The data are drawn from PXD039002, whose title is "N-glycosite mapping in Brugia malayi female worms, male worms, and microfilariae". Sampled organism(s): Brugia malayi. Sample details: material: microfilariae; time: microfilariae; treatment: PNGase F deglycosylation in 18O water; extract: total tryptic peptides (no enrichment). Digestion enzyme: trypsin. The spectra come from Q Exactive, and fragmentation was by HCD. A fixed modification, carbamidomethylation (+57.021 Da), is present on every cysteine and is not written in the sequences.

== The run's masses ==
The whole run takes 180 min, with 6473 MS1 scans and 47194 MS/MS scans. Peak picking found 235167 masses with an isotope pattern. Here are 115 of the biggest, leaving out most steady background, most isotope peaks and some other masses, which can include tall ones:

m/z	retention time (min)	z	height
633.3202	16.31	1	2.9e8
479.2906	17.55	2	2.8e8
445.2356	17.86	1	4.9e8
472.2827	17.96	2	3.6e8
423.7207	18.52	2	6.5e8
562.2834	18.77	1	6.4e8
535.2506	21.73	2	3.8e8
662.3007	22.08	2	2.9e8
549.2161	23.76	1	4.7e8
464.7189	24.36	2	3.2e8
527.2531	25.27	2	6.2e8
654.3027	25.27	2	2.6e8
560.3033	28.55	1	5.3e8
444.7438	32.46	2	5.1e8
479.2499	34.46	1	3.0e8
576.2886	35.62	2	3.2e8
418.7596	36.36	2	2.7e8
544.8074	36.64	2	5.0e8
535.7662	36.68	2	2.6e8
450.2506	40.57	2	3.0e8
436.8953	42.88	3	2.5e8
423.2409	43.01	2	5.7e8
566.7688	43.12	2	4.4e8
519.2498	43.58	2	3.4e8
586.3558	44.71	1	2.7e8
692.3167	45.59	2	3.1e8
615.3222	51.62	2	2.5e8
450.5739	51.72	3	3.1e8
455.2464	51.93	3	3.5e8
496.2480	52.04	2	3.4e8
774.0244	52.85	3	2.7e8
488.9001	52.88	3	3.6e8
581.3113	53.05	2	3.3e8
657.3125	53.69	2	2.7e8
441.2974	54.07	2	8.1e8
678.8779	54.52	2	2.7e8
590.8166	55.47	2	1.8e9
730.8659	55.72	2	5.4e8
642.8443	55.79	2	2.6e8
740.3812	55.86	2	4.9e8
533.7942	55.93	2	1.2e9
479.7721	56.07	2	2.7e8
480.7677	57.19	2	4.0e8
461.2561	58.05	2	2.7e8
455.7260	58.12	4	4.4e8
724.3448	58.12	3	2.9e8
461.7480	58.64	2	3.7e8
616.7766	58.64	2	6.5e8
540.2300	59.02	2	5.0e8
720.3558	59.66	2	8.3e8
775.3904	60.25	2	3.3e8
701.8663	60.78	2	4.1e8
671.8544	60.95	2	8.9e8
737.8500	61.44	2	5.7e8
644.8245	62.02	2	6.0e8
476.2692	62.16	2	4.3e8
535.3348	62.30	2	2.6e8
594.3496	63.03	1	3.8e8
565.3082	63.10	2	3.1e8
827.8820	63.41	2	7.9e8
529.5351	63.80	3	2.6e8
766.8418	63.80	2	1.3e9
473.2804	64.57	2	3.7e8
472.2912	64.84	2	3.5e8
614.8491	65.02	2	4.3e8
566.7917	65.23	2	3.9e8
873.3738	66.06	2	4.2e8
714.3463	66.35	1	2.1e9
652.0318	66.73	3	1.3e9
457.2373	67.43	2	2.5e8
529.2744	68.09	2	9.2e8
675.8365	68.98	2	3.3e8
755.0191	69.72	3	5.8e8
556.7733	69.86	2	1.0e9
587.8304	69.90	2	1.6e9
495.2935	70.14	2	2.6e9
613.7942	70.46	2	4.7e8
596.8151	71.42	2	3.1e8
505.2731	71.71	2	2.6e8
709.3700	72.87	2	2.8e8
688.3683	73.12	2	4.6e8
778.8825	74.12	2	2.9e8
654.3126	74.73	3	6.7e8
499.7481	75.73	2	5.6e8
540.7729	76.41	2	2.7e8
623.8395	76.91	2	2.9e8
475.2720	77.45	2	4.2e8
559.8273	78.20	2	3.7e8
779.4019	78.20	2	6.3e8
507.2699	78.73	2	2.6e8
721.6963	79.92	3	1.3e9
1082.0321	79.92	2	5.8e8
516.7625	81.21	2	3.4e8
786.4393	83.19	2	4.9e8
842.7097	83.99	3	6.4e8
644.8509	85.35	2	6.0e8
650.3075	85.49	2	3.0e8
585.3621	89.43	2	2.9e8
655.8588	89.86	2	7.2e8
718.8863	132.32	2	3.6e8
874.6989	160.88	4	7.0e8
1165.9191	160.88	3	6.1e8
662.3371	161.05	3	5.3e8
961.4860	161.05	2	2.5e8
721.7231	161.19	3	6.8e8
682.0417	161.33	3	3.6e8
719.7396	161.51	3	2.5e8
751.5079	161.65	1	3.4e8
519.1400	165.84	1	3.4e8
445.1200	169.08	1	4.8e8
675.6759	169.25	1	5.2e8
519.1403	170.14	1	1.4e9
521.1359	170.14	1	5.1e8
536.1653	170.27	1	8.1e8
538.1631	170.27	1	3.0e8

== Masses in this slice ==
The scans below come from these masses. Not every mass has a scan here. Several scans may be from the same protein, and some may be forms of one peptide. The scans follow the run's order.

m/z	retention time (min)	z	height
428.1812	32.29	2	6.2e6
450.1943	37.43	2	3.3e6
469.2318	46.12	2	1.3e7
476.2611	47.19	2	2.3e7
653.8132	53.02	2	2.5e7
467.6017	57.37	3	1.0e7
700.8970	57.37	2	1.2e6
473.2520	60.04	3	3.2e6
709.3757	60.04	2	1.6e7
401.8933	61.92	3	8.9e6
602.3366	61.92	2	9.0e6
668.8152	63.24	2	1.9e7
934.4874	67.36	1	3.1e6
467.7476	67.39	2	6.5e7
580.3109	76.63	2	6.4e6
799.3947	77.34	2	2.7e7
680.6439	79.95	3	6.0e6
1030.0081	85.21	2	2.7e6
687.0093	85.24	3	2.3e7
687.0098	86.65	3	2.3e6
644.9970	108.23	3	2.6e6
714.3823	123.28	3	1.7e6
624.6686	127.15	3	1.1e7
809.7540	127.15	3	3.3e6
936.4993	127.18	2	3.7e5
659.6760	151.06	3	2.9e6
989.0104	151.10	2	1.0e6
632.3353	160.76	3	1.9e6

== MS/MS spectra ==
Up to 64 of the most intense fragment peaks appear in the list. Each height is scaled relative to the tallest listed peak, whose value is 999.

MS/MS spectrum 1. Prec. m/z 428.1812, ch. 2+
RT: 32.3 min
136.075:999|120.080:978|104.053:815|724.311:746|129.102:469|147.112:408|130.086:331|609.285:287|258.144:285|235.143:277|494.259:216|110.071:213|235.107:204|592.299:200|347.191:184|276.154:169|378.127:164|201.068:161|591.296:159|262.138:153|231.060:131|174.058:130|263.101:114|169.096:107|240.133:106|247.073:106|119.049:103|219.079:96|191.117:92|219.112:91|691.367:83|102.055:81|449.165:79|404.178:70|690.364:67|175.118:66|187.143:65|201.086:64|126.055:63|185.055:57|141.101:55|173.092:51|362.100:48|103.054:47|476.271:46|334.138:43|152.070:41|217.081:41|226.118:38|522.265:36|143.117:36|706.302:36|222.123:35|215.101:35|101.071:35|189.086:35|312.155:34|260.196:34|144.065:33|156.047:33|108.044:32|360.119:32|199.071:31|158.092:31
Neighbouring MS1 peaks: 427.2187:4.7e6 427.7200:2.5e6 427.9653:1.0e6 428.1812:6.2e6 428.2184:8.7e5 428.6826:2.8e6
Match: MDDFAEK
Estimated confidence: firm
Protein: Adenylosuccinate lyase (bma-adsl-1, A0A0I9N4H5)
Peaks accounted for: 102.055 (imm(E)) | 104.053 (imm(M)) | 120.080 (imm(F)) | 129.102 (y1-18) | 130.086 (y1-17) | 147.112 (y1) | 173.092 (int(AE-28)) | 191.117 (int(FA-28)) | 201.086 (int(AE)) | 219.079 (a2) | 219.112 (int(FA)) | 231.060 (int(DD)) | 235.107 (int(DF-28)) | 247.073 (b2) | 258.144 (y2-18) | 263.101 (int(DF)) | 276.154 (y2) | 334.138 (int(DFA)) | 347.191 (y3) | 362.100 (b3) | 378.127 (int(DDF)) | 449.165 (int(DDFA)) | 494.259 (y4) | 609.285 (y5) | 706.302 (y6-18) | 724.311 (y6)
Further peaks fit a co-eluting peptide: YVDTLDK, 2+, precursor 427.22. Ions: 262.138 (y2) | 476.271 (y4) | 591.296 (y5) | 592.299 (b5) | 690.364 (y6)

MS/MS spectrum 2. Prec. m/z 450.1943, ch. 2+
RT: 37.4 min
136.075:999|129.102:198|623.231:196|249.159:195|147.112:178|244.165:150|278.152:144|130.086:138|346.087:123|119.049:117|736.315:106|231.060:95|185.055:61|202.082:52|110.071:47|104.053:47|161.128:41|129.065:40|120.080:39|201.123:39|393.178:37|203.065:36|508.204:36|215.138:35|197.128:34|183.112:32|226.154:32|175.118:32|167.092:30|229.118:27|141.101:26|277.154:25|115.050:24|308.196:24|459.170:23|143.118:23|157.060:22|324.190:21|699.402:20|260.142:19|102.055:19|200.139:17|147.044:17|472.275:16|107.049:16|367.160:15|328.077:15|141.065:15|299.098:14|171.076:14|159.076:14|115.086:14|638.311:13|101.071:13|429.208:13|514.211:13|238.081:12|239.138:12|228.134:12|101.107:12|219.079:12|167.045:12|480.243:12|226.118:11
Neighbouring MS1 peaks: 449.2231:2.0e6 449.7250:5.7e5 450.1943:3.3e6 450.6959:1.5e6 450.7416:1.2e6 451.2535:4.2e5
Match: YLDDDMK
Estimated confidence: firm
Protein: Adenylosuccinate lyase (bma-adsl-1, A0A0I9N4H5)
Peaks accounted for: 101.107 (imm(K)) | 104.053 (imm(M)) | 129.102 (y1-18) | 130.086 (y1-17) | 136.075 (imm(Y)) | 147.112 (y1) | 201.123 (int(LD-28)) | 203.065 (int(DD-28)) | 229.118 (int(LD)) | 231.060 (int(DD)) | 249.159 (a2) | 260.142 (y2-18) | 277.154 (b2) | 278.152 (y2) | 346.087 (int(DDD)) | 393.178 (y3) | 459.170 (int(LDDD)) | 508.204 (y4) | 623.231 (y5) | 736.315 (y6)

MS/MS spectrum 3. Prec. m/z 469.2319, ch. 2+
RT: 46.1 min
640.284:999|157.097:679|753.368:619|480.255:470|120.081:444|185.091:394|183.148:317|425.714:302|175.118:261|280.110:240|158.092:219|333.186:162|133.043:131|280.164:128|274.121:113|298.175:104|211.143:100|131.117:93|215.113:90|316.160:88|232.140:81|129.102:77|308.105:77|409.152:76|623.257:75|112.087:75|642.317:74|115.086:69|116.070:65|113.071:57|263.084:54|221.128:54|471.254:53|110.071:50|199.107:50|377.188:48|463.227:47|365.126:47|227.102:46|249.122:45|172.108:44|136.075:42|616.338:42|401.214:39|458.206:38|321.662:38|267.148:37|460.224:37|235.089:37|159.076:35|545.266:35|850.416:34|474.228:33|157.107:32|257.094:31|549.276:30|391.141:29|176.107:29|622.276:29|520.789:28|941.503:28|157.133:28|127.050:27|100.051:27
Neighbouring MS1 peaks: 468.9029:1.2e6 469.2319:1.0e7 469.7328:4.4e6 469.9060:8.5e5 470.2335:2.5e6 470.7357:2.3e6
Match: SPLCFTGR
Estimated confidence: firm
Protein: Adenylosuccinate lyase (bma-adsl-1, A0A0I9N4H5)
Peaks accounted for: 112.087 (imm(R-17)) | 120.081 (imm(F)) | 133.043 (imm(C(cam))) | 157.097 (a2) | 157.107 (y1-18) | 158.092 (y1-17) | 159.076 (int(TG)) | 175.118 (y1) | 183.148 (int(PL-28)) | 185.091 (b2) | 211.143 (int(PL)) | 215.113 (y2-17) | 221.128 (int(FT-28)) | 232.140 (y2) | 249.122 (int(FT)) | 274.121 (int(LC)) | 280.110 (int(CF-28)) | 280.164 (b3-18) | 298.175 (b3) | 308.105 (int(CF)) | 316.160 (y3-17) | 333.186 (y3) | 377.188 (y6^2+) | 391.141 (int(CFT-18)) | 409.152 (int(CFT)) | 425.714 (y7^2+) | 458.206 (b4) | 460.224 (precursor-18^2+) | 463.227 (y4-17) | 480.255 (y4) | 622.276 (y5-18) | 623.257 (y5-17) | 640.284 (y5) | 753.368 (y6) | 850.416 (y7)

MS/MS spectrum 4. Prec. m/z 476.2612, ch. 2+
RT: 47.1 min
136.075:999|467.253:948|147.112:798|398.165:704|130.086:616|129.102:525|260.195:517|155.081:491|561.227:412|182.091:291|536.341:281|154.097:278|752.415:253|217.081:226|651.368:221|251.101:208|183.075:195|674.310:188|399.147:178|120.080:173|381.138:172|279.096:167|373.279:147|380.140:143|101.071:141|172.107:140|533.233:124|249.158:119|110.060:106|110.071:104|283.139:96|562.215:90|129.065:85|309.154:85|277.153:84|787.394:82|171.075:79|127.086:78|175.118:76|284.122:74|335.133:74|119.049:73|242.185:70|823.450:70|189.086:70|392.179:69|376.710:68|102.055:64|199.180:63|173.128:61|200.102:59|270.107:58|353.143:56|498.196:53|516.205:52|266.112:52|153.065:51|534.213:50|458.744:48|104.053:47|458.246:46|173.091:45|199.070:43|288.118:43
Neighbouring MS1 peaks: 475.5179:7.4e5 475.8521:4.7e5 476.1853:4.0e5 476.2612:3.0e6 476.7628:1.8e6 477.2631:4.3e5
Match: QATDYILK
Estimated confidence: firm
Protein: Adenylosuccinate lyase (bma-adsl-1, A0A0I9N4H5)
Peaks accounted for: 101.071 (a1) | 129.102 (y1-18) | 130.086 (y1-17) | 136.075 (imm(Y)) | 147.112 (y1) | 155.081 (int(AT-18)) | 172.107 (a2) | 173.091 (int(AT)) | 182.091 (b2-18) | 183.075 (b2-17) | 189.086 (int(TD-28)) | 199.070 (int(TD-18)) | 200.102 (b2) | 217.081 (int(TD)) | 242.185 (y2-18) | 249.158 (int(YI-28)) | 251.101 (int(DY-28)) | 260.195 (y2) | 270.107 (int(ATD-18)) | 277.153 (int(YI)) | 279.096 (int(DY)) | 283.139 (b3-18) | 284.122 (b3-17) | 288.118 (int(ATD)) | 373.279 (y3) | 376.710 (y6^2+) | 380.140 (int(TDY)) | 392.179 (int(DYI)) | 398.165 (b4-18) | 399.147 (b4-17) | 467.253 (precursor-18^2+) | 536.341 (y4) | 561.227 (b5-18) | 562.215 (b5-17) | 651.368 (y5) | 674.310 (b6-18) | 752.415 (y6) | 787.394 (b7-18) | 823.450 (y7)

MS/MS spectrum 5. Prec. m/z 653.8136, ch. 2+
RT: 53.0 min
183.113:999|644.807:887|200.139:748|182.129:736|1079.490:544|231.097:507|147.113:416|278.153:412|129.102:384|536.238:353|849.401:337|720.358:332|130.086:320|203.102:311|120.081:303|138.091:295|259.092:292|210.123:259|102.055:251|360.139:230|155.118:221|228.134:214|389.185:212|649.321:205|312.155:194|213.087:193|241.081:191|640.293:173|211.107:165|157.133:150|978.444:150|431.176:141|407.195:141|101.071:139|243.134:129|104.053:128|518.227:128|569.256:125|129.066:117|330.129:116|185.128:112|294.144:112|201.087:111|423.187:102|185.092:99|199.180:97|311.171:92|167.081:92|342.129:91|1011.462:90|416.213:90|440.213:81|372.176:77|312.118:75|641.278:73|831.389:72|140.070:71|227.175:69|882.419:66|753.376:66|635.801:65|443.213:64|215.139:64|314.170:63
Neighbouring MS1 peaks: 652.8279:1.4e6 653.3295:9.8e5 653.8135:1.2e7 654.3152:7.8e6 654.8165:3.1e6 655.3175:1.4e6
Match: QVTEEAIEEMK
Estimated confidence: firm
Protein: Adenylosuccinate lyase (bma-adsl-1, A0A0I9N4H5)
Peaks accounted for: 101.071 (a1) | 102.055 (imm(E)) | 104.053 (imm(M)) | 129.102 (y1-18) | 130.086 (y1-17) | 147.113 (y1) | 157.133 (int(AI-28)) | 185.128 (int(AI)) | 200.139 (a2) | 201.087 (int(EA)) | 203.102 (int(TE-28)) | 210.123 (b2-18) | 211.107 (b2-17) | 213.087 (int(TE-18)) | 215.139 (int(IE-28)) | 228.134 (b2) | 231.097 (int(TE)) | 241.081 (int(EE-18)) | 243.134 (int(IE)) | 259.092 (int(EE)) | 278.153 (y2) | 311.171 (b3-18) | 312.118 (int(EEA-18)) | 312.155 (b3-17) | 314.170 (int(EAI)) | 330.129 (int(EEA)) | 342.129 (int(TEE-18)) | 360.139 (int(TEE)) | 372.176 (int(IEE)) | 389.185 (y3-18) | 407.195 (y3) | 431.176 (int(TEEA)) | 440.213 (b4-18) | 443.213 (int(EEAI)) | 518.227 (y4-18) | 536.238 (y4) | 569.256 (b5-18) | 640.293 (b6-18) | 641.278 (b6-17) | 644.807 (precursor-18^2+) | 649.321 (y5) | 720.358 (y6) | 753.376 (b7-18) | 831.389 (y7-18) | 849.401 (y7) | 882.419 (b8-18) | 978.444 (y8) | 1011.462 (b9-18) | 1079.490 (y9)

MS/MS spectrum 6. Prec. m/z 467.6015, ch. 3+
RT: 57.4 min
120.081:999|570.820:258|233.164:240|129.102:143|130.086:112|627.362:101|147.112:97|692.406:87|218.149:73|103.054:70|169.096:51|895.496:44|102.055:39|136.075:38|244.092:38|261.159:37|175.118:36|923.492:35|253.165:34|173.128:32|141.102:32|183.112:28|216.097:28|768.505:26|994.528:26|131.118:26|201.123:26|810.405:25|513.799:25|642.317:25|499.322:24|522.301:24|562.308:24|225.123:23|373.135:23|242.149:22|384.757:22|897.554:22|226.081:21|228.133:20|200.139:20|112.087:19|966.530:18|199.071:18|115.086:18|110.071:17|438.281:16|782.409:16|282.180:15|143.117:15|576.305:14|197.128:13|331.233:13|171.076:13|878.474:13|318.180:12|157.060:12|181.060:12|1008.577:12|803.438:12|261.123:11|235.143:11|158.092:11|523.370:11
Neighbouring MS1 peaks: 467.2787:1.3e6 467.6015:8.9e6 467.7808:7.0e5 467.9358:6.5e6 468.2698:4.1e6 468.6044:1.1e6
Match: FLNEELRPAIAK
Estimated confidence: firm
Protein: Adenylosuccinate lyase (bma-adsl-1, A0A0I9N4H5)
Peaks accounted for: 102.055 (imm(E)) | 112.087 (imm(R-17)) | 120.081 (imm(F)) | 129.102 (y1-18) | 130.086 (y1-17) | 141.102 (int(PA-28)) | 147.112 (y1) | 169.096 (int(PA)) | 200.139 (y2-18) | 201.123 (y2-17) | 216.097 (int(NE-28)) | 218.149 (y2) | 226.081 (int(NE-18)) | 228.133 (int(LN)) | 233.164 (a2) | 244.092 (int(NE)) | 261.159 (b2) | 282.180 (int(PAI)) | 331.233 (y3) | 373.135 (int(NEE)) | 384.757 (y7^2+) | 438.281 (int(LRPA)) | 499.322 (y5) | 513.799 (y9^2+) | 562.308 (y10-17^2+) | 570.820 (y10^2+) | 627.362 (y11^2+) | 768.505 (y7) | 897.554 (y8) | 1008.577 (y9-18)

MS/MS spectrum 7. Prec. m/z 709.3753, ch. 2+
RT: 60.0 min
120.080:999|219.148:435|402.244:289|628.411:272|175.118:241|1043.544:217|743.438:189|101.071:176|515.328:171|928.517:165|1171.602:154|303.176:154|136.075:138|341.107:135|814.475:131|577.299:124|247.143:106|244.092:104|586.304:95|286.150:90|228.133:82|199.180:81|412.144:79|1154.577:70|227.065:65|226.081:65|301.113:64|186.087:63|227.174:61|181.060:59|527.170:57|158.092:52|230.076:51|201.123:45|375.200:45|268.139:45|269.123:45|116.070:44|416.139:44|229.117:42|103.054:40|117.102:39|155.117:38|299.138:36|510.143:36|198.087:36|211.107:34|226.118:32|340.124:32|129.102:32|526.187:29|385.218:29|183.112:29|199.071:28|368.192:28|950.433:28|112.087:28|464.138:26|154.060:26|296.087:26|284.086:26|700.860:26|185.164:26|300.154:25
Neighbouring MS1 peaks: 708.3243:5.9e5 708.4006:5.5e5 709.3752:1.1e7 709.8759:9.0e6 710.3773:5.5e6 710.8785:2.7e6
Match: FVQDNADLIVQR
Estimated confidence: firm
Protein: Adenylosuccinate lyase (bma-adsl-1, A0A0I9N4H5)
Peaks accounted for: 101.071 (imm(Q)) | 112.087 (imm(R-17)) | 120.080 (imm(F)) | 158.092 (y1-17) | 175.118 (y1) | 186.087 (int(NA)) | 199.180 (int(LI-28)) | 201.123 (int(DL-28)) | 219.148 (a2) | 227.174 (int(LI)) | 228.133 (int(VQ)) | 229.117 (int(DL)) | 230.076 (int(DN)) | 244.092 (int(QD)) | 247.143 (b2) | 286.150 (y2-17) | 300.154 (int(ADL)) | 301.113 (int(DNA)) | 303.176 (y2) | 375.200 (b3) | 385.218 (y3-17) | 402.244 (y3) | 416.139 (int(DNAD)) | 515.328 (y4) | 577.299 (y10-18^2+) | 586.304 (y10^2+) | 628.411 (y5) | 700.860 (precursor-17^2+) | 743.438 (y6) | 814.475 (y7) | 928.517 (y8) | 1043.544 (y9) | 1154.577 (y10-17) | 1171.602 (y10)

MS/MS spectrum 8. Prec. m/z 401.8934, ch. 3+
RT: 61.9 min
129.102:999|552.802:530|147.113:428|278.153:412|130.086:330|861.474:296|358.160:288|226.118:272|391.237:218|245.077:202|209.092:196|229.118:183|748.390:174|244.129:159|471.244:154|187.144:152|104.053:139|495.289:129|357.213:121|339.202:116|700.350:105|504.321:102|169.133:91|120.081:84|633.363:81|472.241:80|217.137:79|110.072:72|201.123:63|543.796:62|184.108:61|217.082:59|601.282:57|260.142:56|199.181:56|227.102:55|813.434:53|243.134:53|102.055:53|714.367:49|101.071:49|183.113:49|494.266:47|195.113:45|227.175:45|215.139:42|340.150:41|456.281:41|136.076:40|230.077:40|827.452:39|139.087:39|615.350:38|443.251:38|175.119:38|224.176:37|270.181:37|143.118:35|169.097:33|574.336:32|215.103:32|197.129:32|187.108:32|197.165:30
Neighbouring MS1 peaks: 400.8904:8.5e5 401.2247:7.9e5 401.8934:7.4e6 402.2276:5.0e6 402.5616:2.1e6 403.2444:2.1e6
Match: VDKLDELIMK
Estimated confidence: firm
Protein: Adenylosuccinate lyase (bma-adsl-1, A0A0I9N4H5)
Peaks accounted for: 102.055 (imm(E)) | 104.053 (imm(M)) | 129.102 (y1-18) | 130.086 (y1-17) | 147.113 (y1) | 187.108 (a2) | 199.181 (int(LI-28)) | 201.123 (int(LD-28)) | 215.103 (b2) | 215.139 (int(EL-28)) | 217.082 (int(DE-28)) | 227.175 (int(LI)) | 229.118 (int(LD)) | 243.134 (int(EL)) | 244.129 (int(DK)) | 245.077 (int(DE)) | 260.142 (y2-18) | 278.153 (y2) | 340.150 (int(LDE-18)) | 357.213 (int(DKL)) | 358.160 (int(LDE)) | 391.237 (y3) | 456.281 (b4) | 471.244 (int(LDEL)) | 472.241 (int(DKLD)) | 495.289 (y8^2+) | 504.321 (y4) | 543.796 (y9-18^2+) | 552.802 (y9^2+) | 615.350 (y5-18) | 633.363 (y5) | 700.350 (b6) | 748.390 (y6) | 813.434 (b7) | 861.474 (y7)

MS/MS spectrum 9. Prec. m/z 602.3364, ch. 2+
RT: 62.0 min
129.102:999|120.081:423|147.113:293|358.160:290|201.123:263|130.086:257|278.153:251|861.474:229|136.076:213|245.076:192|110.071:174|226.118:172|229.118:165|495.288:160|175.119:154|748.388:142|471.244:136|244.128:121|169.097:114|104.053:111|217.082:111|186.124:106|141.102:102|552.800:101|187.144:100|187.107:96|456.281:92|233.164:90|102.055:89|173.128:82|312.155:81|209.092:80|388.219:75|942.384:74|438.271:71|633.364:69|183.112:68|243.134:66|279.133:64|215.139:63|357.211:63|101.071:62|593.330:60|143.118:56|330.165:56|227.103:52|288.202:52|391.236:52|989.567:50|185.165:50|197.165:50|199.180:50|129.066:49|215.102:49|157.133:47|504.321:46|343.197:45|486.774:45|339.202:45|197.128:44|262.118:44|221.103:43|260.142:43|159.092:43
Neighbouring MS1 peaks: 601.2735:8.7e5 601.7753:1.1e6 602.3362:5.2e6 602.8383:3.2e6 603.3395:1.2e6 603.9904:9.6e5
The same neutral mass as scan 8, at another charge and at about the same time. Shared peaks include that scan's y2, y3, y4, y5, y6, y7, y8^2+ and y9^2+.
Match: VDKLDELIMK
Estimated confidence: firm
Protein: Adenylosuccinate lyase (bma-adsl-1, A0A0I9N4H5)
Peaks accounted for: 102.055 (imm(E)) | 104.053 (imm(M)) | 129.102 (y1-18) | 130.086 (y1-17) | 147.113 (y1) | 187.107 (a2) | 215.102 (b2) | 260.142 (y2-18) | 278.153 (y2) | 343.197 (b3) | 357.211 (int(DKL)) | 358.160 (int(LDE)) | 391.236 (y3) | 438.271 (b4-18) | 456.281 (b4) | 471.244 (int(LDEL)) | 486.774 (y8-17^2+) | 495.288 (y8^2+) | 504.321 (y4) | 552.800 (y9^2+) | 593.330 (precursor-18^2+) | 633.364 (y5) | 748.388 (y6) | 861.474 (y7) | 989.567 (y8)

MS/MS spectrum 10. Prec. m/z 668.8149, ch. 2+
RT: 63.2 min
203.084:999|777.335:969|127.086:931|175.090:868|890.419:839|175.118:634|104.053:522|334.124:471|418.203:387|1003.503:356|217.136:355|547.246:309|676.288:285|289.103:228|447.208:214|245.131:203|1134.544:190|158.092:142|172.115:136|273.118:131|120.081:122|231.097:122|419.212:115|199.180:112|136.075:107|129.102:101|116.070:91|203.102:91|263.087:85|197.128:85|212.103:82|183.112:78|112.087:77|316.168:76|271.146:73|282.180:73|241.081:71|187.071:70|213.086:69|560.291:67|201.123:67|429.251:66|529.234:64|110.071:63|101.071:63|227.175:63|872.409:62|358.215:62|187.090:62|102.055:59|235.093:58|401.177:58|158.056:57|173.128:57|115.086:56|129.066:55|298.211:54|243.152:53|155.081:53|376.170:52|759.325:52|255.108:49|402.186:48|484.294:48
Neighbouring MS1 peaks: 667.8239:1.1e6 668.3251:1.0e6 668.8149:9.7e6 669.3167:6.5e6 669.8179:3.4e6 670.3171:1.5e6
Match: AMMLLTEEGADR
Estimated confidence: firm
Protein: Adenylosuccinate lyase (bma-adsl-1, A0A0I9N4H5)
Peaks accounted for: 101.071 (int(GA-28)) | 102.055 (imm(E)) | 104.053 (imm(M)) | 112.087 (imm(R-17)) | 129.066 (int(GA)) | 158.092 (y1-17) | 175.090 (a2) | 175.118 (y1) | 187.071 (int(EG)) | 199.180 (int(LL-28)) | 203.084 (b2) | 203.102 (int(TE-28)) | 213.086 (int(TE-18)) | 217.136 (int(ML-28)) | 227.175 (int(LL)) | 231.097 (int(TE)) | 235.093 (int(MM-28)) | 245.131 (int(ML)) | 263.087 (int(MM)) | 273.118 (y2-17) | 334.124 (b3) | 358.215 (int(MLL)) | 376.170 (int(MML)) | 401.177 (y4-17) | 418.203 (y4) | 419.212 (a4) | 447.208 (b4) | 529.234 (y5-18) | 547.246 (y5) | 560.291 (b5) | 676.288 (y6) | 759.325 (y7-18) | 777.335 (y7) | 872.409 (y8-18) | 890.419 (y8) | 1003.503 (y9) | 1134.544 (y10)

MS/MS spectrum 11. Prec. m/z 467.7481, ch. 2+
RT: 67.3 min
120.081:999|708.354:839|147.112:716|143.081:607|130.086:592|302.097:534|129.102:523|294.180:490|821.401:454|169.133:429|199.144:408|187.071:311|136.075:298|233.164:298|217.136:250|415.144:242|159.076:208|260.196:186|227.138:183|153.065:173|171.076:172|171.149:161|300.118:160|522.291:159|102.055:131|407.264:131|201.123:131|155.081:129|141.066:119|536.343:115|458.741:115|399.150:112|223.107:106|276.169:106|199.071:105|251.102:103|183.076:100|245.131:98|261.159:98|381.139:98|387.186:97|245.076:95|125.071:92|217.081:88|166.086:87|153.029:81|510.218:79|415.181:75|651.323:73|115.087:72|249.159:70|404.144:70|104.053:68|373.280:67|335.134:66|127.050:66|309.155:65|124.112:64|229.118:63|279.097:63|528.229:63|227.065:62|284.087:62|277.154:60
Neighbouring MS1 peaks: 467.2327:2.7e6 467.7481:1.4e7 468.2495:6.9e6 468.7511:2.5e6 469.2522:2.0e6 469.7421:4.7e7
Relative to scan 4, the neutral mass is about 17.03 Da lighter. Recurring here: that scan's y1, y2, y3 and y4. Shifted by that mass: scan 4's b2 to 183.076.
Match: (-17.03)-QATDYILK
Estimated confidence: good
Protein: Adenylosuccinate lyase (bma-adsl-1, A0A0I9N4H5)
Peaks accounted for: 129.102 (y1-18) | 130.086 (y1-17) | 136.075 (imm(Y)) | 147.112 (y1) | 155.081 (a2) | 183.076 (b2) | 260.196 (y2) | 373.280 (y3) | 381.139 (b4-18) | 399.150 (b4) | 458.741 (precursor-18^2+) | 536.343 (y4)
Further peaks fit a co-eluting peptide: ISDPDLFK, 2+, precursor 467.75. Ions: 201.123 (b2) | 294.180 (y2) | 407.264 (y3) | 522.291 (y4) | 528.229 (b5) | 821.401 (y7)

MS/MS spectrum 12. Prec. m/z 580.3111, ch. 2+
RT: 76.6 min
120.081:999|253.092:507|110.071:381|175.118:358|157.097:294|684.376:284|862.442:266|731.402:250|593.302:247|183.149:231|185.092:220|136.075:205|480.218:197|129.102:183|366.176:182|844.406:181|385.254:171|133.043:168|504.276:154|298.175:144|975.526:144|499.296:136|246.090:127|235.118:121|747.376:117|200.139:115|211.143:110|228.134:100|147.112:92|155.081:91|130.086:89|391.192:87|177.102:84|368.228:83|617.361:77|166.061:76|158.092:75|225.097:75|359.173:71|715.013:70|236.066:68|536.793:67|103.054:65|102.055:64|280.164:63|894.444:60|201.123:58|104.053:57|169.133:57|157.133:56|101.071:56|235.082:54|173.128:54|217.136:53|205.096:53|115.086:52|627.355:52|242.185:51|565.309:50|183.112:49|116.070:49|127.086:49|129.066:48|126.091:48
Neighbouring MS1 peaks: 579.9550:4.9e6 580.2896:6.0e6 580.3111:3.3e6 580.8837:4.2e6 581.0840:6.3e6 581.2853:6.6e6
Match: SPLMNILSER
Estimated confidence: firm
Protein: Adenylosuccinate lyase (bma-adsl-1, A0A0I9N4H5)
Peaks accounted for: 102.055 (imm(E)) | 104.053 (imm(M)) | 157.097 (a2) | 158.092 (y1-17) | 175.118 (y1) | 185.092 (b2) | 280.164 (b3-18) | 298.175 (b3) | 359.173 (int(LMN)) | 391.192 (y3) | 504.276 (y4) | 536.793 (y9^2+) | 617.361 (y5) | 731.402 (y6) | 862.442 (y7) | 975.526 (y8)
Further peaks fit a co-eluting peptide: DHINLPGFCGQNPLR, 3+, precursor 579.96. Ions: 253.092 (b2) | 366.176 (b3) | 385.254 (y3) | 480.218 (b4) | 499.296 (y4) | 593.302 (b5) | 627.355 (y5) | 684.376 (y6) | 747.376 (b7) | 844.406 (y7) | 894.444 (b8)

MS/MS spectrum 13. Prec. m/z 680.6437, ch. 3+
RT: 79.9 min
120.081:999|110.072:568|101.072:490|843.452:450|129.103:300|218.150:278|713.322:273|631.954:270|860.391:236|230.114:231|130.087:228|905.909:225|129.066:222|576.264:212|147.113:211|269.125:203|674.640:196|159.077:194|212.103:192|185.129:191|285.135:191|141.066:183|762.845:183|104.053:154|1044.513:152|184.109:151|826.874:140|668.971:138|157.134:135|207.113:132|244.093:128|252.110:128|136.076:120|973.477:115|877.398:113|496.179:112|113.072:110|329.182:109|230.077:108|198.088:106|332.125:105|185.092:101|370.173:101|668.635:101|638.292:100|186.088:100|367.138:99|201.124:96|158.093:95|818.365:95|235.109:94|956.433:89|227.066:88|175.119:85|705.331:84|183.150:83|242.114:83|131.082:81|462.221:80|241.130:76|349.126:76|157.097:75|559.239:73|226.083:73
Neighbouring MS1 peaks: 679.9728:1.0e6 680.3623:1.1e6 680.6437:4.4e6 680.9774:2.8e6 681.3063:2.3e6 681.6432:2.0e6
Match: GATGTQDSFMALFHNDEAK
Estimated confidence: firm
Protein: Adenylosuccinate lyase (bma-adsl-1, A0A0I9N4H5)
Peaks accounted for: 101.072 (a2) | 104.053 (imm(M)) | 110.072 (imm(H)) | 120.081 (imm(F)) | 129.066 (b2) | 129.103 (y1-18) | 130.087 (y1-17) | 131.082 (int(TG-28)) | 141.066 (int(TG-18)) | 147.113 (y1) | 157.134 (int(AL-28)) | 159.077 (int(TG)) | 185.129 (int(AL)) | 201.124 (y2-17) | 207.113 (int(SF-28)) | 212.103 (b3-18) | 218.150 (y2) | 230.077 (int(ND)) | 230.114 (b3) | 235.109 (int(SF)) | 244.093 (int(QD)) | 252.110 (int(HN)) | 269.125 (b4-18) | 285.135 (int(FH)) | 329.182 (y3-18) | 367.138 (int(HND)) | 370.173 (b5-18) | 462.221 (y4) | 496.179 (int(HNDE)) | 559.239 (y5-17) | 576.264 (y5) | 674.640 (precursor-18^3+) | 705.331 (y12^2+) | 713.322 (y6) | 762.845 (y13^2+) | 818.365 (y14-17^2+) | 826.874 (y14^2+) | 860.391 (y7) | 877.398 (y15^2+) | 905.909 (y16^2+) | 956.433 (y17^2+) | 973.477 (y8) | 1044.513 (y9)

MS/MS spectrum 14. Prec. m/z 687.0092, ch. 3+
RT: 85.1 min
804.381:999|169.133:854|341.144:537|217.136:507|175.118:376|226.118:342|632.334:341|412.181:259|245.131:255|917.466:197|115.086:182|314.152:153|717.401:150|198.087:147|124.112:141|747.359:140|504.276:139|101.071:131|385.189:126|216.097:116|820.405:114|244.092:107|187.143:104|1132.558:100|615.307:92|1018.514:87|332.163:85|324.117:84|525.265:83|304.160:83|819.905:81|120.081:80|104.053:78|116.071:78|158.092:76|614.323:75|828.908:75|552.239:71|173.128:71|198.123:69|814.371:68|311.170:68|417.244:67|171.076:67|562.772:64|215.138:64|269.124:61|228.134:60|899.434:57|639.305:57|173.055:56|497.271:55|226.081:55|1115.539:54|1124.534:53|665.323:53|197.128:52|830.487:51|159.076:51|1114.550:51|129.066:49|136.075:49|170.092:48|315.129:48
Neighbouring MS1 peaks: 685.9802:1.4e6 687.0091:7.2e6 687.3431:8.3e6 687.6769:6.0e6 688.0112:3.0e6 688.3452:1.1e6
Match: LMSAPQDALNTLGDQSLER
Estimated confidence: firm
Protein: Adenylosuccinate lyase (bma-adsl-1, A0A0I9N4H5)
Peaks accounted for: 101.071 (imm(Q)) | 104.053 (imm(M)) | 158.092 (y1-17) | 159.076 (int(SA)) | 173.055 (int(GD)) | 175.118 (y1) | 187.143 (int(TL-28)) | 197.128 (int(TL-18)) | 198.087 (int(NT-18)) | 198.123 (int(PQ-28)) | 215.138 (int(TL)) | 216.097 (int(NT)) | 217.136 (a2) | 226.118 (int(PQ)) | 228.134 (int(LN)) | 244.092 (int(QD)) | 245.131 (b2) | 304.160 (y2) | 314.152 (b3-18) | 315.129 (int(QDA)) | 332.163 (b3) | 341.144 (int(PQD)) | 385.189 (b4-18) | 412.181 (int(APQD)) | 417.244 (y3) | 504.276 (y4) | 525.265 (int(PQDAL)) | 614.323 (y5-18) | 615.307 (y5-17) | 632.334 (y5) | 639.305 (int(PQDALN)) | 747.359 (y6) | 804.381 (y7) | 814.371 (b8) | 819.905 (y15-18^2+) | 820.405 (y15-18^2+ isotope) | 828.908 (y15^2+) | 899.434 (y17-17^2+) | 917.466 (y8) | 1018.514 (y9) | 1114.550 (y10-18) | 1124.534 (b11-18) | 1132.558 (y10)

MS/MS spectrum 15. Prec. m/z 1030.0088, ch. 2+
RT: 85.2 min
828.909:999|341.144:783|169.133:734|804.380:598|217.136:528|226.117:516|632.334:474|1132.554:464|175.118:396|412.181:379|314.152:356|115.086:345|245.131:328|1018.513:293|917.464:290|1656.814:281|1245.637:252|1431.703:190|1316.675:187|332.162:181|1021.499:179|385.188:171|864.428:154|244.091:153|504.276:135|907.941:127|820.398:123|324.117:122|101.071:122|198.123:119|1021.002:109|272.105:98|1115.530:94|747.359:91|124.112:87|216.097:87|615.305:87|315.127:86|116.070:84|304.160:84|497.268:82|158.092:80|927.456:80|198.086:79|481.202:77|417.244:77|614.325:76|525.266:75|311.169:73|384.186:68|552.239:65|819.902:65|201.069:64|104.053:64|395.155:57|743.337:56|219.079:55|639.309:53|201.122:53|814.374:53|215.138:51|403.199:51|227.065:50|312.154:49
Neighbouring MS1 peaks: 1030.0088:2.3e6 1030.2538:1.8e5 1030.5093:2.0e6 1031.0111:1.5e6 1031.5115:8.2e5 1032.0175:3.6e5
The same neutral mass as scan 14, in a different charge state and at about the same time. Recurring here: that scan's y4, y5, y6, y7, y8, y9, y10 and y15^2+.
Match: LMSAPQDALNTLGDQSLER
Estimated confidence: firm
Protein: Adenylosuccinate lyase (bma-adsl-1, A0A0I9N4H5)
Peaks accounted for: 101.071 (imm(Q)) | 104.053 (imm(M)) | 158.092 (y1-17) | 175.118 (y1) | 198.086 (int(NT-18)) | 198.123 (int(PQ-28)) | 201.069 (int(MS-18)) | 201.122 (int(SL)) | 215.138 (int(TL)) | 216.097 (int(NT)) | 217.136 (a2) | 219.079 (int(MS)) | 226.117 (int(PQ)) | 244.091 (int(QD)) | 245.131 (b2) | 304.160 (y2) | 314.152 (b3-18) | 315.127 (int(QDA)) | 332.162 (b3) | 341.144 (int(PQD)) | 384.186 (int(SAPQ)) | 385.188 (b4-18) | 403.199 (b4) | 412.181 (int(APQD)) | 417.244 (y3) | 504.276 (y4) | 525.266 (int(PQDAL)) | 614.325 (y5-18) | 615.305 (y5-17) | 632.334 (y5) | 639.309 (int(PQDALN)) | 743.337 (b7) | 747.359 (y6) | 804.380 (y7) | 814.374 (b8) | 819.902 (y15-18^2+) | 820.398 (y15-17^2+) | 828.909 (y15^2+) | 864.428 (y16^2+) | 907.941 (y17^2+) | 917.464 (y8) | 927.456 (b9) | 1018.513 (y9) | 1021.002 (precursor-18^2+) | 1021.499 (precursor-17^2+) | 1115.530 (y10-17) | 1132.554 (y10) | 1245.637 (y11) | 1316.675 (y12) | 1431.703 (y13) | 1656.814 (y15)

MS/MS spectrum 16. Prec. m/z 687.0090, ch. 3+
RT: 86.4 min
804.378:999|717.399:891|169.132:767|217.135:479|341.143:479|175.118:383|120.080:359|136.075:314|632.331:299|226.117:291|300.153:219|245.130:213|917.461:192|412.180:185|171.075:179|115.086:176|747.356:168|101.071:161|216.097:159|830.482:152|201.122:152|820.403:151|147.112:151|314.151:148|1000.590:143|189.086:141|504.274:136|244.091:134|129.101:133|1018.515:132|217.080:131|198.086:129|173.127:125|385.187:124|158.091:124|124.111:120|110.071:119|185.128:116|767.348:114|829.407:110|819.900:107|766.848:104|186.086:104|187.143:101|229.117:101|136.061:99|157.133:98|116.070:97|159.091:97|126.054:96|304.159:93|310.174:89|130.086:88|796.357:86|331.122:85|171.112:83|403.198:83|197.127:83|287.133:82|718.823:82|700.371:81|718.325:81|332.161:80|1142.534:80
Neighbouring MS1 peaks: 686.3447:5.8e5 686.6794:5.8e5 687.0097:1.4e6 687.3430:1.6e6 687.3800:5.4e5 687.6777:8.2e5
The same precursor as scan 14. Recurring here: scan 14's y1, y2, y4, y5, y6, y7, y8 and y9.
Match: LMSAPQDALNTLGDQSLER
Estimated confidence: firm
Protein: Adenylosuccinate lyase (bma-adsl-1, A0A0I9N4H5)
Peaks accounted for: 101.071 (imm(Q)) | 158.091 (y1-17) | 175.118 (y1) | 217.135 (a2) | 245.130 (b2) | 287.133 (y2-17) | 300.153 (int(DAL)) | 304.159 (y2) | 314.151 (b3-18) | 331.122 (int(DQS)) | 332.161 (b3) | 341.143 (int(PQD)) | 385.187 (b4-18) | 403.198 (b4) | 412.180 (int(APQD)) | 504.274 (y4) | 632.331 (y5) | 747.356 (y6) | 796.357 (b8-18) | 804.378 (y7) | 819.900 (y15-18^2+) | 820.403 (y15-18^2+ isotope) | 917.461 (y8) | 1018.515 (y9) | 1142.534 (b11)

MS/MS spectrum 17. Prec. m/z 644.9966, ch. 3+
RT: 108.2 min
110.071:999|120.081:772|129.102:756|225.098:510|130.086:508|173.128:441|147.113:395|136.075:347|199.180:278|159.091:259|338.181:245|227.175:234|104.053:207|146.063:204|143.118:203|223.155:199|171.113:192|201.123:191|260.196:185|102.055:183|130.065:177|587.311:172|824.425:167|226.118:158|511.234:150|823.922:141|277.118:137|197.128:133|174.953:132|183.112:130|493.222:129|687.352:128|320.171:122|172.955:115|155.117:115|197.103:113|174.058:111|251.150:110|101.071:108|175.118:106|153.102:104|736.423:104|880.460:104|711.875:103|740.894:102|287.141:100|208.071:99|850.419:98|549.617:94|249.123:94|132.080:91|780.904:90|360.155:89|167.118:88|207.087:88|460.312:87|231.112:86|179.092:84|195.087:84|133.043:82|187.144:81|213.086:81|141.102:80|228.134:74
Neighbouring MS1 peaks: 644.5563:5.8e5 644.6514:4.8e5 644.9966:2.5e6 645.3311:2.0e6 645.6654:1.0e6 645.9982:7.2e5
Match: (+42.01)-MISHINSEDKFETVLK
Estimated confidence: good
Protein: Adenylosuccinate lyase (bma-adsl-1, A0A0I9N4H5)
Peaks accounted for: 102.055 (imm(E)) | 104.053 (imm(M)) | 110.071 (imm(H)) | 120.081 (imm(F)) | 129.102 (y1-18) | 130.086 (y1-17) | 146.063 (a1) | 147.113 (y1) | 174.058 (b1) | 260.196 (y2) | 287.141 (b2) | 320.171 (int(ISH-18)) | 338.181 (int(ISH)) | 460.312 (y4) | 493.222 (b4-18) | 511.234 (b4) | 549.617 (y14^3+) | 587.311 (y15^3+) | 711.875 (y12^2+) | 736.423 (y6) | 823.922 (y14^2+) | 824.425 (y14^2+ isotope) | 880.460 (y15^2+)

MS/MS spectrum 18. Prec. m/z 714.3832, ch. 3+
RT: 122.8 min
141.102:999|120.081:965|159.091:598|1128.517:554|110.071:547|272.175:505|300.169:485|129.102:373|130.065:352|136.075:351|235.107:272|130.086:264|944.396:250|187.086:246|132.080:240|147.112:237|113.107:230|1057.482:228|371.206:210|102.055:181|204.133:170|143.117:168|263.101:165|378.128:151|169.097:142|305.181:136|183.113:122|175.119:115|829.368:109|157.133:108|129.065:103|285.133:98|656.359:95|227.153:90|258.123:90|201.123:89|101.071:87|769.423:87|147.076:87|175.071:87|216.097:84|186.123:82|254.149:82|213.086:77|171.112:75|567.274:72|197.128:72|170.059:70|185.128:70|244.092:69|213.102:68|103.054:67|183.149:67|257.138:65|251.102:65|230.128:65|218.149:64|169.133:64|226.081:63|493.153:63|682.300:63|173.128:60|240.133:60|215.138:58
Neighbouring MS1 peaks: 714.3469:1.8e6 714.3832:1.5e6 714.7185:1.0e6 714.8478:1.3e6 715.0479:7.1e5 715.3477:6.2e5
Match: SSSQTIHFLNEELRPAIAK
Estimated confidence: tentative
Protein: Adenylosuccinate lyase (bma-adsl-1, A0A0I9N4H5), if the peptide is right
Peaks accounted for: 101.071 (imm(Q)) | 102.055 (imm(E)) | 110.071 (imm(H)) | 120.081 (imm(F)) | 129.102 (y1-18) | 130.086 (y1-17) | 147.076 (a2) | 147.112 (y1) | 175.071 (b2) | 201.123 (y2-17) | 218.149 (y2) | 244.092 (b3-18) | 656.359 (y17^3+) | 769.423 (y13^2+)

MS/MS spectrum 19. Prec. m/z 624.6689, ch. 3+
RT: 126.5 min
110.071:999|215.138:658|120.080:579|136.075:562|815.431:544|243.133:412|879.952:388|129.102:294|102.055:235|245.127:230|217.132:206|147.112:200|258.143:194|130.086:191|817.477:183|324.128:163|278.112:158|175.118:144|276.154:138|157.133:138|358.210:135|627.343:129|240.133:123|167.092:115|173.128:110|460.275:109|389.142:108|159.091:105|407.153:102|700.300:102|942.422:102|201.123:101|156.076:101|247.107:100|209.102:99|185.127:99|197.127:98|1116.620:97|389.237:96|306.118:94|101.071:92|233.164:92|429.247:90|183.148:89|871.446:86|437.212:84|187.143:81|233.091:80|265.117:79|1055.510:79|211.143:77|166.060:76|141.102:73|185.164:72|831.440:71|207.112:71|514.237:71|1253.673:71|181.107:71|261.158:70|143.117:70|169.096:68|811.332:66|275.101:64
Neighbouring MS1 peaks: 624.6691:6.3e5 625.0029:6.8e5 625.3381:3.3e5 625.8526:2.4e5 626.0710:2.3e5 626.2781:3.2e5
Match: IEYNVHADLPFLALEK
Estimated confidence: firm
Protein: Adenylosuccinate lyase (bma-adsl-1, A0A0I9N4H5)
Peaks accounted for: 102.055 (imm(E)) | 110.071 (imm(H)) | 120.080 (imm(F)) | 129.102 (y1-18) | 130.086 (y1-17) | 136.075 (imm(Y)) | 147.112 (y1) | 157.133 (int(LA-28)) | 181.107 (int(HA-28)) | 183.148 (int(LP-28)) | 185.127 (int(LA)) | 209.102 (int(HA)) | 211.143 (int(LP)) | 215.138 (a2) | 217.132 (int(PF-28)) | 233.164 (int(FL-28)) | 243.133 (b2) | 245.127 (int(PF)) | 258.143 (y2-18) | 261.158 (int(FL)) | 276.154 (y2) | 278.112 (int(YN)) | 324.128 (int(HAD)) | 358.210 (int(LPF)) | 389.142 (int(EYN-18)) | 389.237 (y3) | 407.153 (int(EYN)) | 429.247 (int(PFLA)) | 437.212 (int(HADL)) | 460.275 (y4) | 514.237 (int(YNVH)) | 627.343 (y11^2+) | 815.431 (y14^2+) | 817.477 (y7) | 871.446 (y15-17^2+) | 879.952 (y15^2+) | 942.422 (b8) | 1055.510 (b9) | 1116.620 (y10) | 1253.673 (y11)

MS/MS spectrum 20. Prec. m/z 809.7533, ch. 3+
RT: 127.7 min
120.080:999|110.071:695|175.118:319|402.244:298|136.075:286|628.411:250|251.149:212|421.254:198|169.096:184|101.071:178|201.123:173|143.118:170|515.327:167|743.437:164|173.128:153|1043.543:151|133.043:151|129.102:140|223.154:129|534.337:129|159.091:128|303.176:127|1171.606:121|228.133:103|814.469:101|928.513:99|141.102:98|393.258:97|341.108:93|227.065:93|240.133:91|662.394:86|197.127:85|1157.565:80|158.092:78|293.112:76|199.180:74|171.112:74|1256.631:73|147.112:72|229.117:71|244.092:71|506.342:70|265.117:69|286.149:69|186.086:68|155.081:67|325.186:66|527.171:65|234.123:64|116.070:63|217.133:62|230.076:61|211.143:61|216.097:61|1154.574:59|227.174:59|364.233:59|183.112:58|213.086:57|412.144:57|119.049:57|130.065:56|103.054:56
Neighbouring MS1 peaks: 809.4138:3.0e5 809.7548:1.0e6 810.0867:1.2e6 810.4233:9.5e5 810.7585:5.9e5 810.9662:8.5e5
Relative to scan 7, the neutral mass is about 1009.50 Da heavier. Recurring here: that scan's y3, y4, y5, y6, y7, y8, y9 and y10. Shifted by that mass: that scan's b2 to 1256.631 (b12 here).
Match: GIIHLGATSCFVQDNADLIVQR
Estimated confidence: firm
Protein: Adenylosuccinate lyase (bma-adsl-1, A0A0I9N4H5)
Peaks accounted for: 101.071 (imm(Q)) | 110.071 (imm(H)) | 120.080 (imm(F)) | 133.043 (imm(C(cam))) | 143.118 (a2) | 158.092 (y1-17) | 171.112 (b2) | 175.118 (y1) | 186.086 (int(NA)) | 199.180 (int(II-28)) | 201.123 (int(DL-28)) | 216.097 (int(QD-28)) | 223.154 (int(IH-28)) | 227.174 (int(II)) | 228.133 (int(VQ)) | 229.117 (int(DL)) | 230.076 (int(DN)) | 244.092 (int(QD)) | 251.149 (int(IH)) | 286.149 (y2-17) | 303.176 (y2) | 364.233 (int(IIH)) | 393.258 (a4) | 402.244 (y3) | 421.254 (b4) | 506.342 (a5) | 515.327 (y4) | 534.337 (b5) | 628.411 (y5) | 662.394 (b7) | 743.437 (y6) | 814.469 (y7) | 928.513 (y8) | 1043.543 (y9) | 1154.574 (y10-17) | 1157.565 (b11) | 1171.606 (y10) | 1256.631 (b12)

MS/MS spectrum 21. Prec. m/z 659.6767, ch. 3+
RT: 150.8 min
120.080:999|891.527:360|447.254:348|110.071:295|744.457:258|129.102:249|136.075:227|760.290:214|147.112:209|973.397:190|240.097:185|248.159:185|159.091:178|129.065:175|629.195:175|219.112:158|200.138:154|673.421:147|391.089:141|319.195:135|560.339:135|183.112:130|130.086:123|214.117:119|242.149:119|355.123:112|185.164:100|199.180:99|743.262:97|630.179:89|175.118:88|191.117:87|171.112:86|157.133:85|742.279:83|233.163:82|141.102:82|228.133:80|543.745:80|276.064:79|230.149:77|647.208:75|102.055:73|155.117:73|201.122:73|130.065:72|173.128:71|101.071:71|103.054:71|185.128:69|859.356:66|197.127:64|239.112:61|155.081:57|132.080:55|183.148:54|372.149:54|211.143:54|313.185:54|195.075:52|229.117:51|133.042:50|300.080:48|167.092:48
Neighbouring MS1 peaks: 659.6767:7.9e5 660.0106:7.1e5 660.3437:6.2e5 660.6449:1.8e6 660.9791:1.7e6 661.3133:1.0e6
Match: QQDCDLVNIFALLGAATK
Estimated confidence: firm
Protein: Adenylosuccinate lyase (bma-adsl-1, A0A0I9N4H5)
Peaks accounted for: 101.071 (a1) | 120.080 (imm(F)) | 129.065 (int(GA)) | 129.102 (y1-18) | 130.086 (y1-17) | 133.042 (imm(C(cam))) | 147.112 (y1) | 157.133 (int(AL-28)) | 171.112 (int(LG)) | 185.128 (int(AL)) | 191.117 (int(FA-28)) | 200.138 (int(NI-28)) | 201.122 (int(DL-28)) | 214.117 (int(VN)) | 219.112 (int(FA)) | 228.133 (int(NI)) | 229.117 (int(DL)) | 230.149 (y2-18) | 239.112 (b2-18) | 240.097 (b2-17) | 242.149 (int(LGA)) | 248.159 (y2) | 276.064 (int(DC)) | 313.185 (int(LGAA)) | 319.195 (y3) | 355.123 (b3-17) | 372.149 (b3) | 391.089 (int(DCD)) | 447.254 (y5) | 560.339 (y6) | 629.195 (b5-18) | 630.179 (b5-17) | 647.208 (b5) | 673.421 (y7) | 742.279 (b6-18) | 743.262 (b6-17) | 744.457 (y8) | 760.290 (b6) | 859.356 (b7) | 891.527 (y9) | 973.397 (b8)

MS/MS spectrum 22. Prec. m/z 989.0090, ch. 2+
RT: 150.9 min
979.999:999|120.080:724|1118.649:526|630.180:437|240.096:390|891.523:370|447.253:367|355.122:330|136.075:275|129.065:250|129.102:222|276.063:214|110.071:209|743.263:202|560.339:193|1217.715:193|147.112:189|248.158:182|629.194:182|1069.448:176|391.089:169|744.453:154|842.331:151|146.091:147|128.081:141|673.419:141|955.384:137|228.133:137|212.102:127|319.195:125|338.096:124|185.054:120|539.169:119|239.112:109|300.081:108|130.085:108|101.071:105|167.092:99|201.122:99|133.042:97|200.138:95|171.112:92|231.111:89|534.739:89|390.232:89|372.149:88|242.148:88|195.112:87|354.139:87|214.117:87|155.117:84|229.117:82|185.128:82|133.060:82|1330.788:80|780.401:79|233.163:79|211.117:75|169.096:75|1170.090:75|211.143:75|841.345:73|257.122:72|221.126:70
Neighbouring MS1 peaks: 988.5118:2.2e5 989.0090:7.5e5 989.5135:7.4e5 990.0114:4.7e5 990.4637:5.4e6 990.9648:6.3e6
The same neutral mass as scan 21, at another charge and at about the same time. Recurring here: that scan's y1, y2, y3, y5, y6, y7, y8 and y9.
Match: QQDCDLVNIFALLGAATK
Estimated confidence: firm
Protein: Adenylosuccinate lyase (bma-adsl-1, A0A0I9N4H5)
Peaks accounted for: 101.071 (a1) | 120.080 (imm(F)) | 129.065 (int(GA)) | 129.102 (y1-18) | 130.085 (y1-17) | 133.042 (imm(C(cam))) | 147.112 (y1) | 171.112 (int(LG)) | 185.128 (int(AL)) | 200.138 (int(NI-28)) | 201.122 (int(DL-28)) | 214.117 (int(VN)) | 228.133 (int(NI)) | 229.117 (int(DL)) | 239.112 (b2-18) | 240.096 (b2-17) | 242.148 (int(LGA)) | 248.158 (y2) | 257.122 (b2) | 276.063 (int(DC)) | 319.195 (y3) | 354.139 (b3-18) | 355.122 (b3-17) | 372.149 (b3) | 390.232 (y4) | 391.089 (int(DCD)) | 447.253 (y5) | 560.339 (y6) | 629.194 (b5-18) | 630.180 (b5-17) | 673.419 (y7) | 743.263 (b6-17) | 744.453 (y8) | 841.345 (b7-18) | 842.331 (b7-17) | 891.523 (y9) | 955.384 (b8-18) | 979.999 (precursor-18^2+) | 1069.448 (b9-17) | 1118.649 (y11) | 1217.715 (y12) | 1330.788 (y13)

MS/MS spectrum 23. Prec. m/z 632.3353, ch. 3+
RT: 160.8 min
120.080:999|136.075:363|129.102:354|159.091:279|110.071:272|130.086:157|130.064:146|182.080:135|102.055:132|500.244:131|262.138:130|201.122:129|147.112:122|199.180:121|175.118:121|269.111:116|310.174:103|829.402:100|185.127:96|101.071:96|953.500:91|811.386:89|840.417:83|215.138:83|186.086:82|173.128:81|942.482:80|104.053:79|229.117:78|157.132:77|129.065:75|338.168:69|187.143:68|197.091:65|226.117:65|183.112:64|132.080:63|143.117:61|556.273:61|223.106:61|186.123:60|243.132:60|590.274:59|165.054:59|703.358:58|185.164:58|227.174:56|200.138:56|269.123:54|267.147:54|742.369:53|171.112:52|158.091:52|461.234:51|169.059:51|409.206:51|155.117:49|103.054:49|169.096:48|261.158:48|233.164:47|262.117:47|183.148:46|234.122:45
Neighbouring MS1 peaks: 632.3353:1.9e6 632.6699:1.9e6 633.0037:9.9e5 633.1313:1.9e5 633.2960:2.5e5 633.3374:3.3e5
Match: ERVDLESILANVFFDK
Estimated confidence: firm
Protein: Adenylosuccinate lyase (bma-adsl-1, A0A0I9N4H5)
Peaks accounted for: 102.055 (a1) | 120.080 (imm(F)) | 129.102 (y1-18) | 130.086 (y1-17) | 147.112 (y1) | 262.138 (y2) | 269.123 (b2-17) | 409.206 (y3) | 500.244 (b4) | 556.273 (y4) | 742.369 (b6) | 811.386 (b7-18) | 829.402 (b7) | 840.417 (y7) | 942.482 (b8) | 953.500 (y8)

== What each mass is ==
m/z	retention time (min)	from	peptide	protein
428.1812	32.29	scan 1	MDDFAEK	bma-adsl-1
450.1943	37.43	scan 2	YLDDDMK	bma-adsl-1
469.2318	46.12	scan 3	SPLCFTGR	bma-adsl-1
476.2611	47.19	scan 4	QATDYILK	bma-adsl-1
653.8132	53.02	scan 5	QVTEEAIEEMK	bma-adsl-1
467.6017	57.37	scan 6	FLNEELRPAIAK	bma-adsl-1
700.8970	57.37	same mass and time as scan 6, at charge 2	FLNEELRPAIAK	bma-adsl-1
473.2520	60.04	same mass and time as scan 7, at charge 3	FVQDNADLIVQR	bma-adsl-1
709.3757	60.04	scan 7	FVQDNADLIVQR	bma-adsl-1
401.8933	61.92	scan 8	VDKLDELIMK	bma-adsl-1
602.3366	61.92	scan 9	VDKLDELIMK	bma-adsl-1
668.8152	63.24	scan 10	AMMLLTEEGADR	bma-adsl-1
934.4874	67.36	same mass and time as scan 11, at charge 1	(-17.03)-QATDYILK	bma-adsl-1
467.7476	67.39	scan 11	(-17.03)-QATDYILK	bma-adsl-1
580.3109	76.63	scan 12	SPLMNILSER	bma-adsl-1
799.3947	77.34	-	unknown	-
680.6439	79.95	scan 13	GATGTQDSFMALFHNDEAK	bma-adsl-1
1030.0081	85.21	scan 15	LMSAPQDALNTLGDQSLER	bma-adsl-1
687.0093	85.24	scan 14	LMSAPQDALNTLGDQSLER	bma-adsl-1
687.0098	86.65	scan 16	LMSAPQDALNTLGDQSLER	bma-adsl-1
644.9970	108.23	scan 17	(+42.01)-MISHINSEDKFETVLK	bma-adsl-1
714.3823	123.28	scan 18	SSSQTIHFLNEELRPAIAK (uncertain)	bma-adsl-1, if the peptide is right
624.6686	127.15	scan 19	IEYNVHADLPFLALEK	bma-adsl-1
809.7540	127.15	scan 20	GIIHLGATSCFVQDNADLIVQR	bma-adsl-1
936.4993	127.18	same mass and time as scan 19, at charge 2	IEYNVHADLPFLALEK	bma-adsl-1
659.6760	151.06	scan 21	QQDCDLVNIFALLGAATK	bma-adsl-1
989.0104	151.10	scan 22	QQDCDLVNIFALLGAATK	bma-adsl-1
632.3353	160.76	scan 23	ERVDLESILANVFFDK	bma-adsl-1

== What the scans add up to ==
- Scans 1, 2, 3, 4, 5, 6, 7, 8, 9, 10, 11, 12, 13, 14, 15, 16, 17, 19, 20, 21, 22 and 23: 17 peptides of Adenylosuccinate lyase (bma-adsl-1, A0A0I9N4H5). These scans cover residues 1-16, 23-32, 56-66, 104-133, 142-148, 200-228, 246-263, 311-329, 369-396, 417-432, 443-450 and 458-476 of its 483 residues. Scan 18 may belong here too.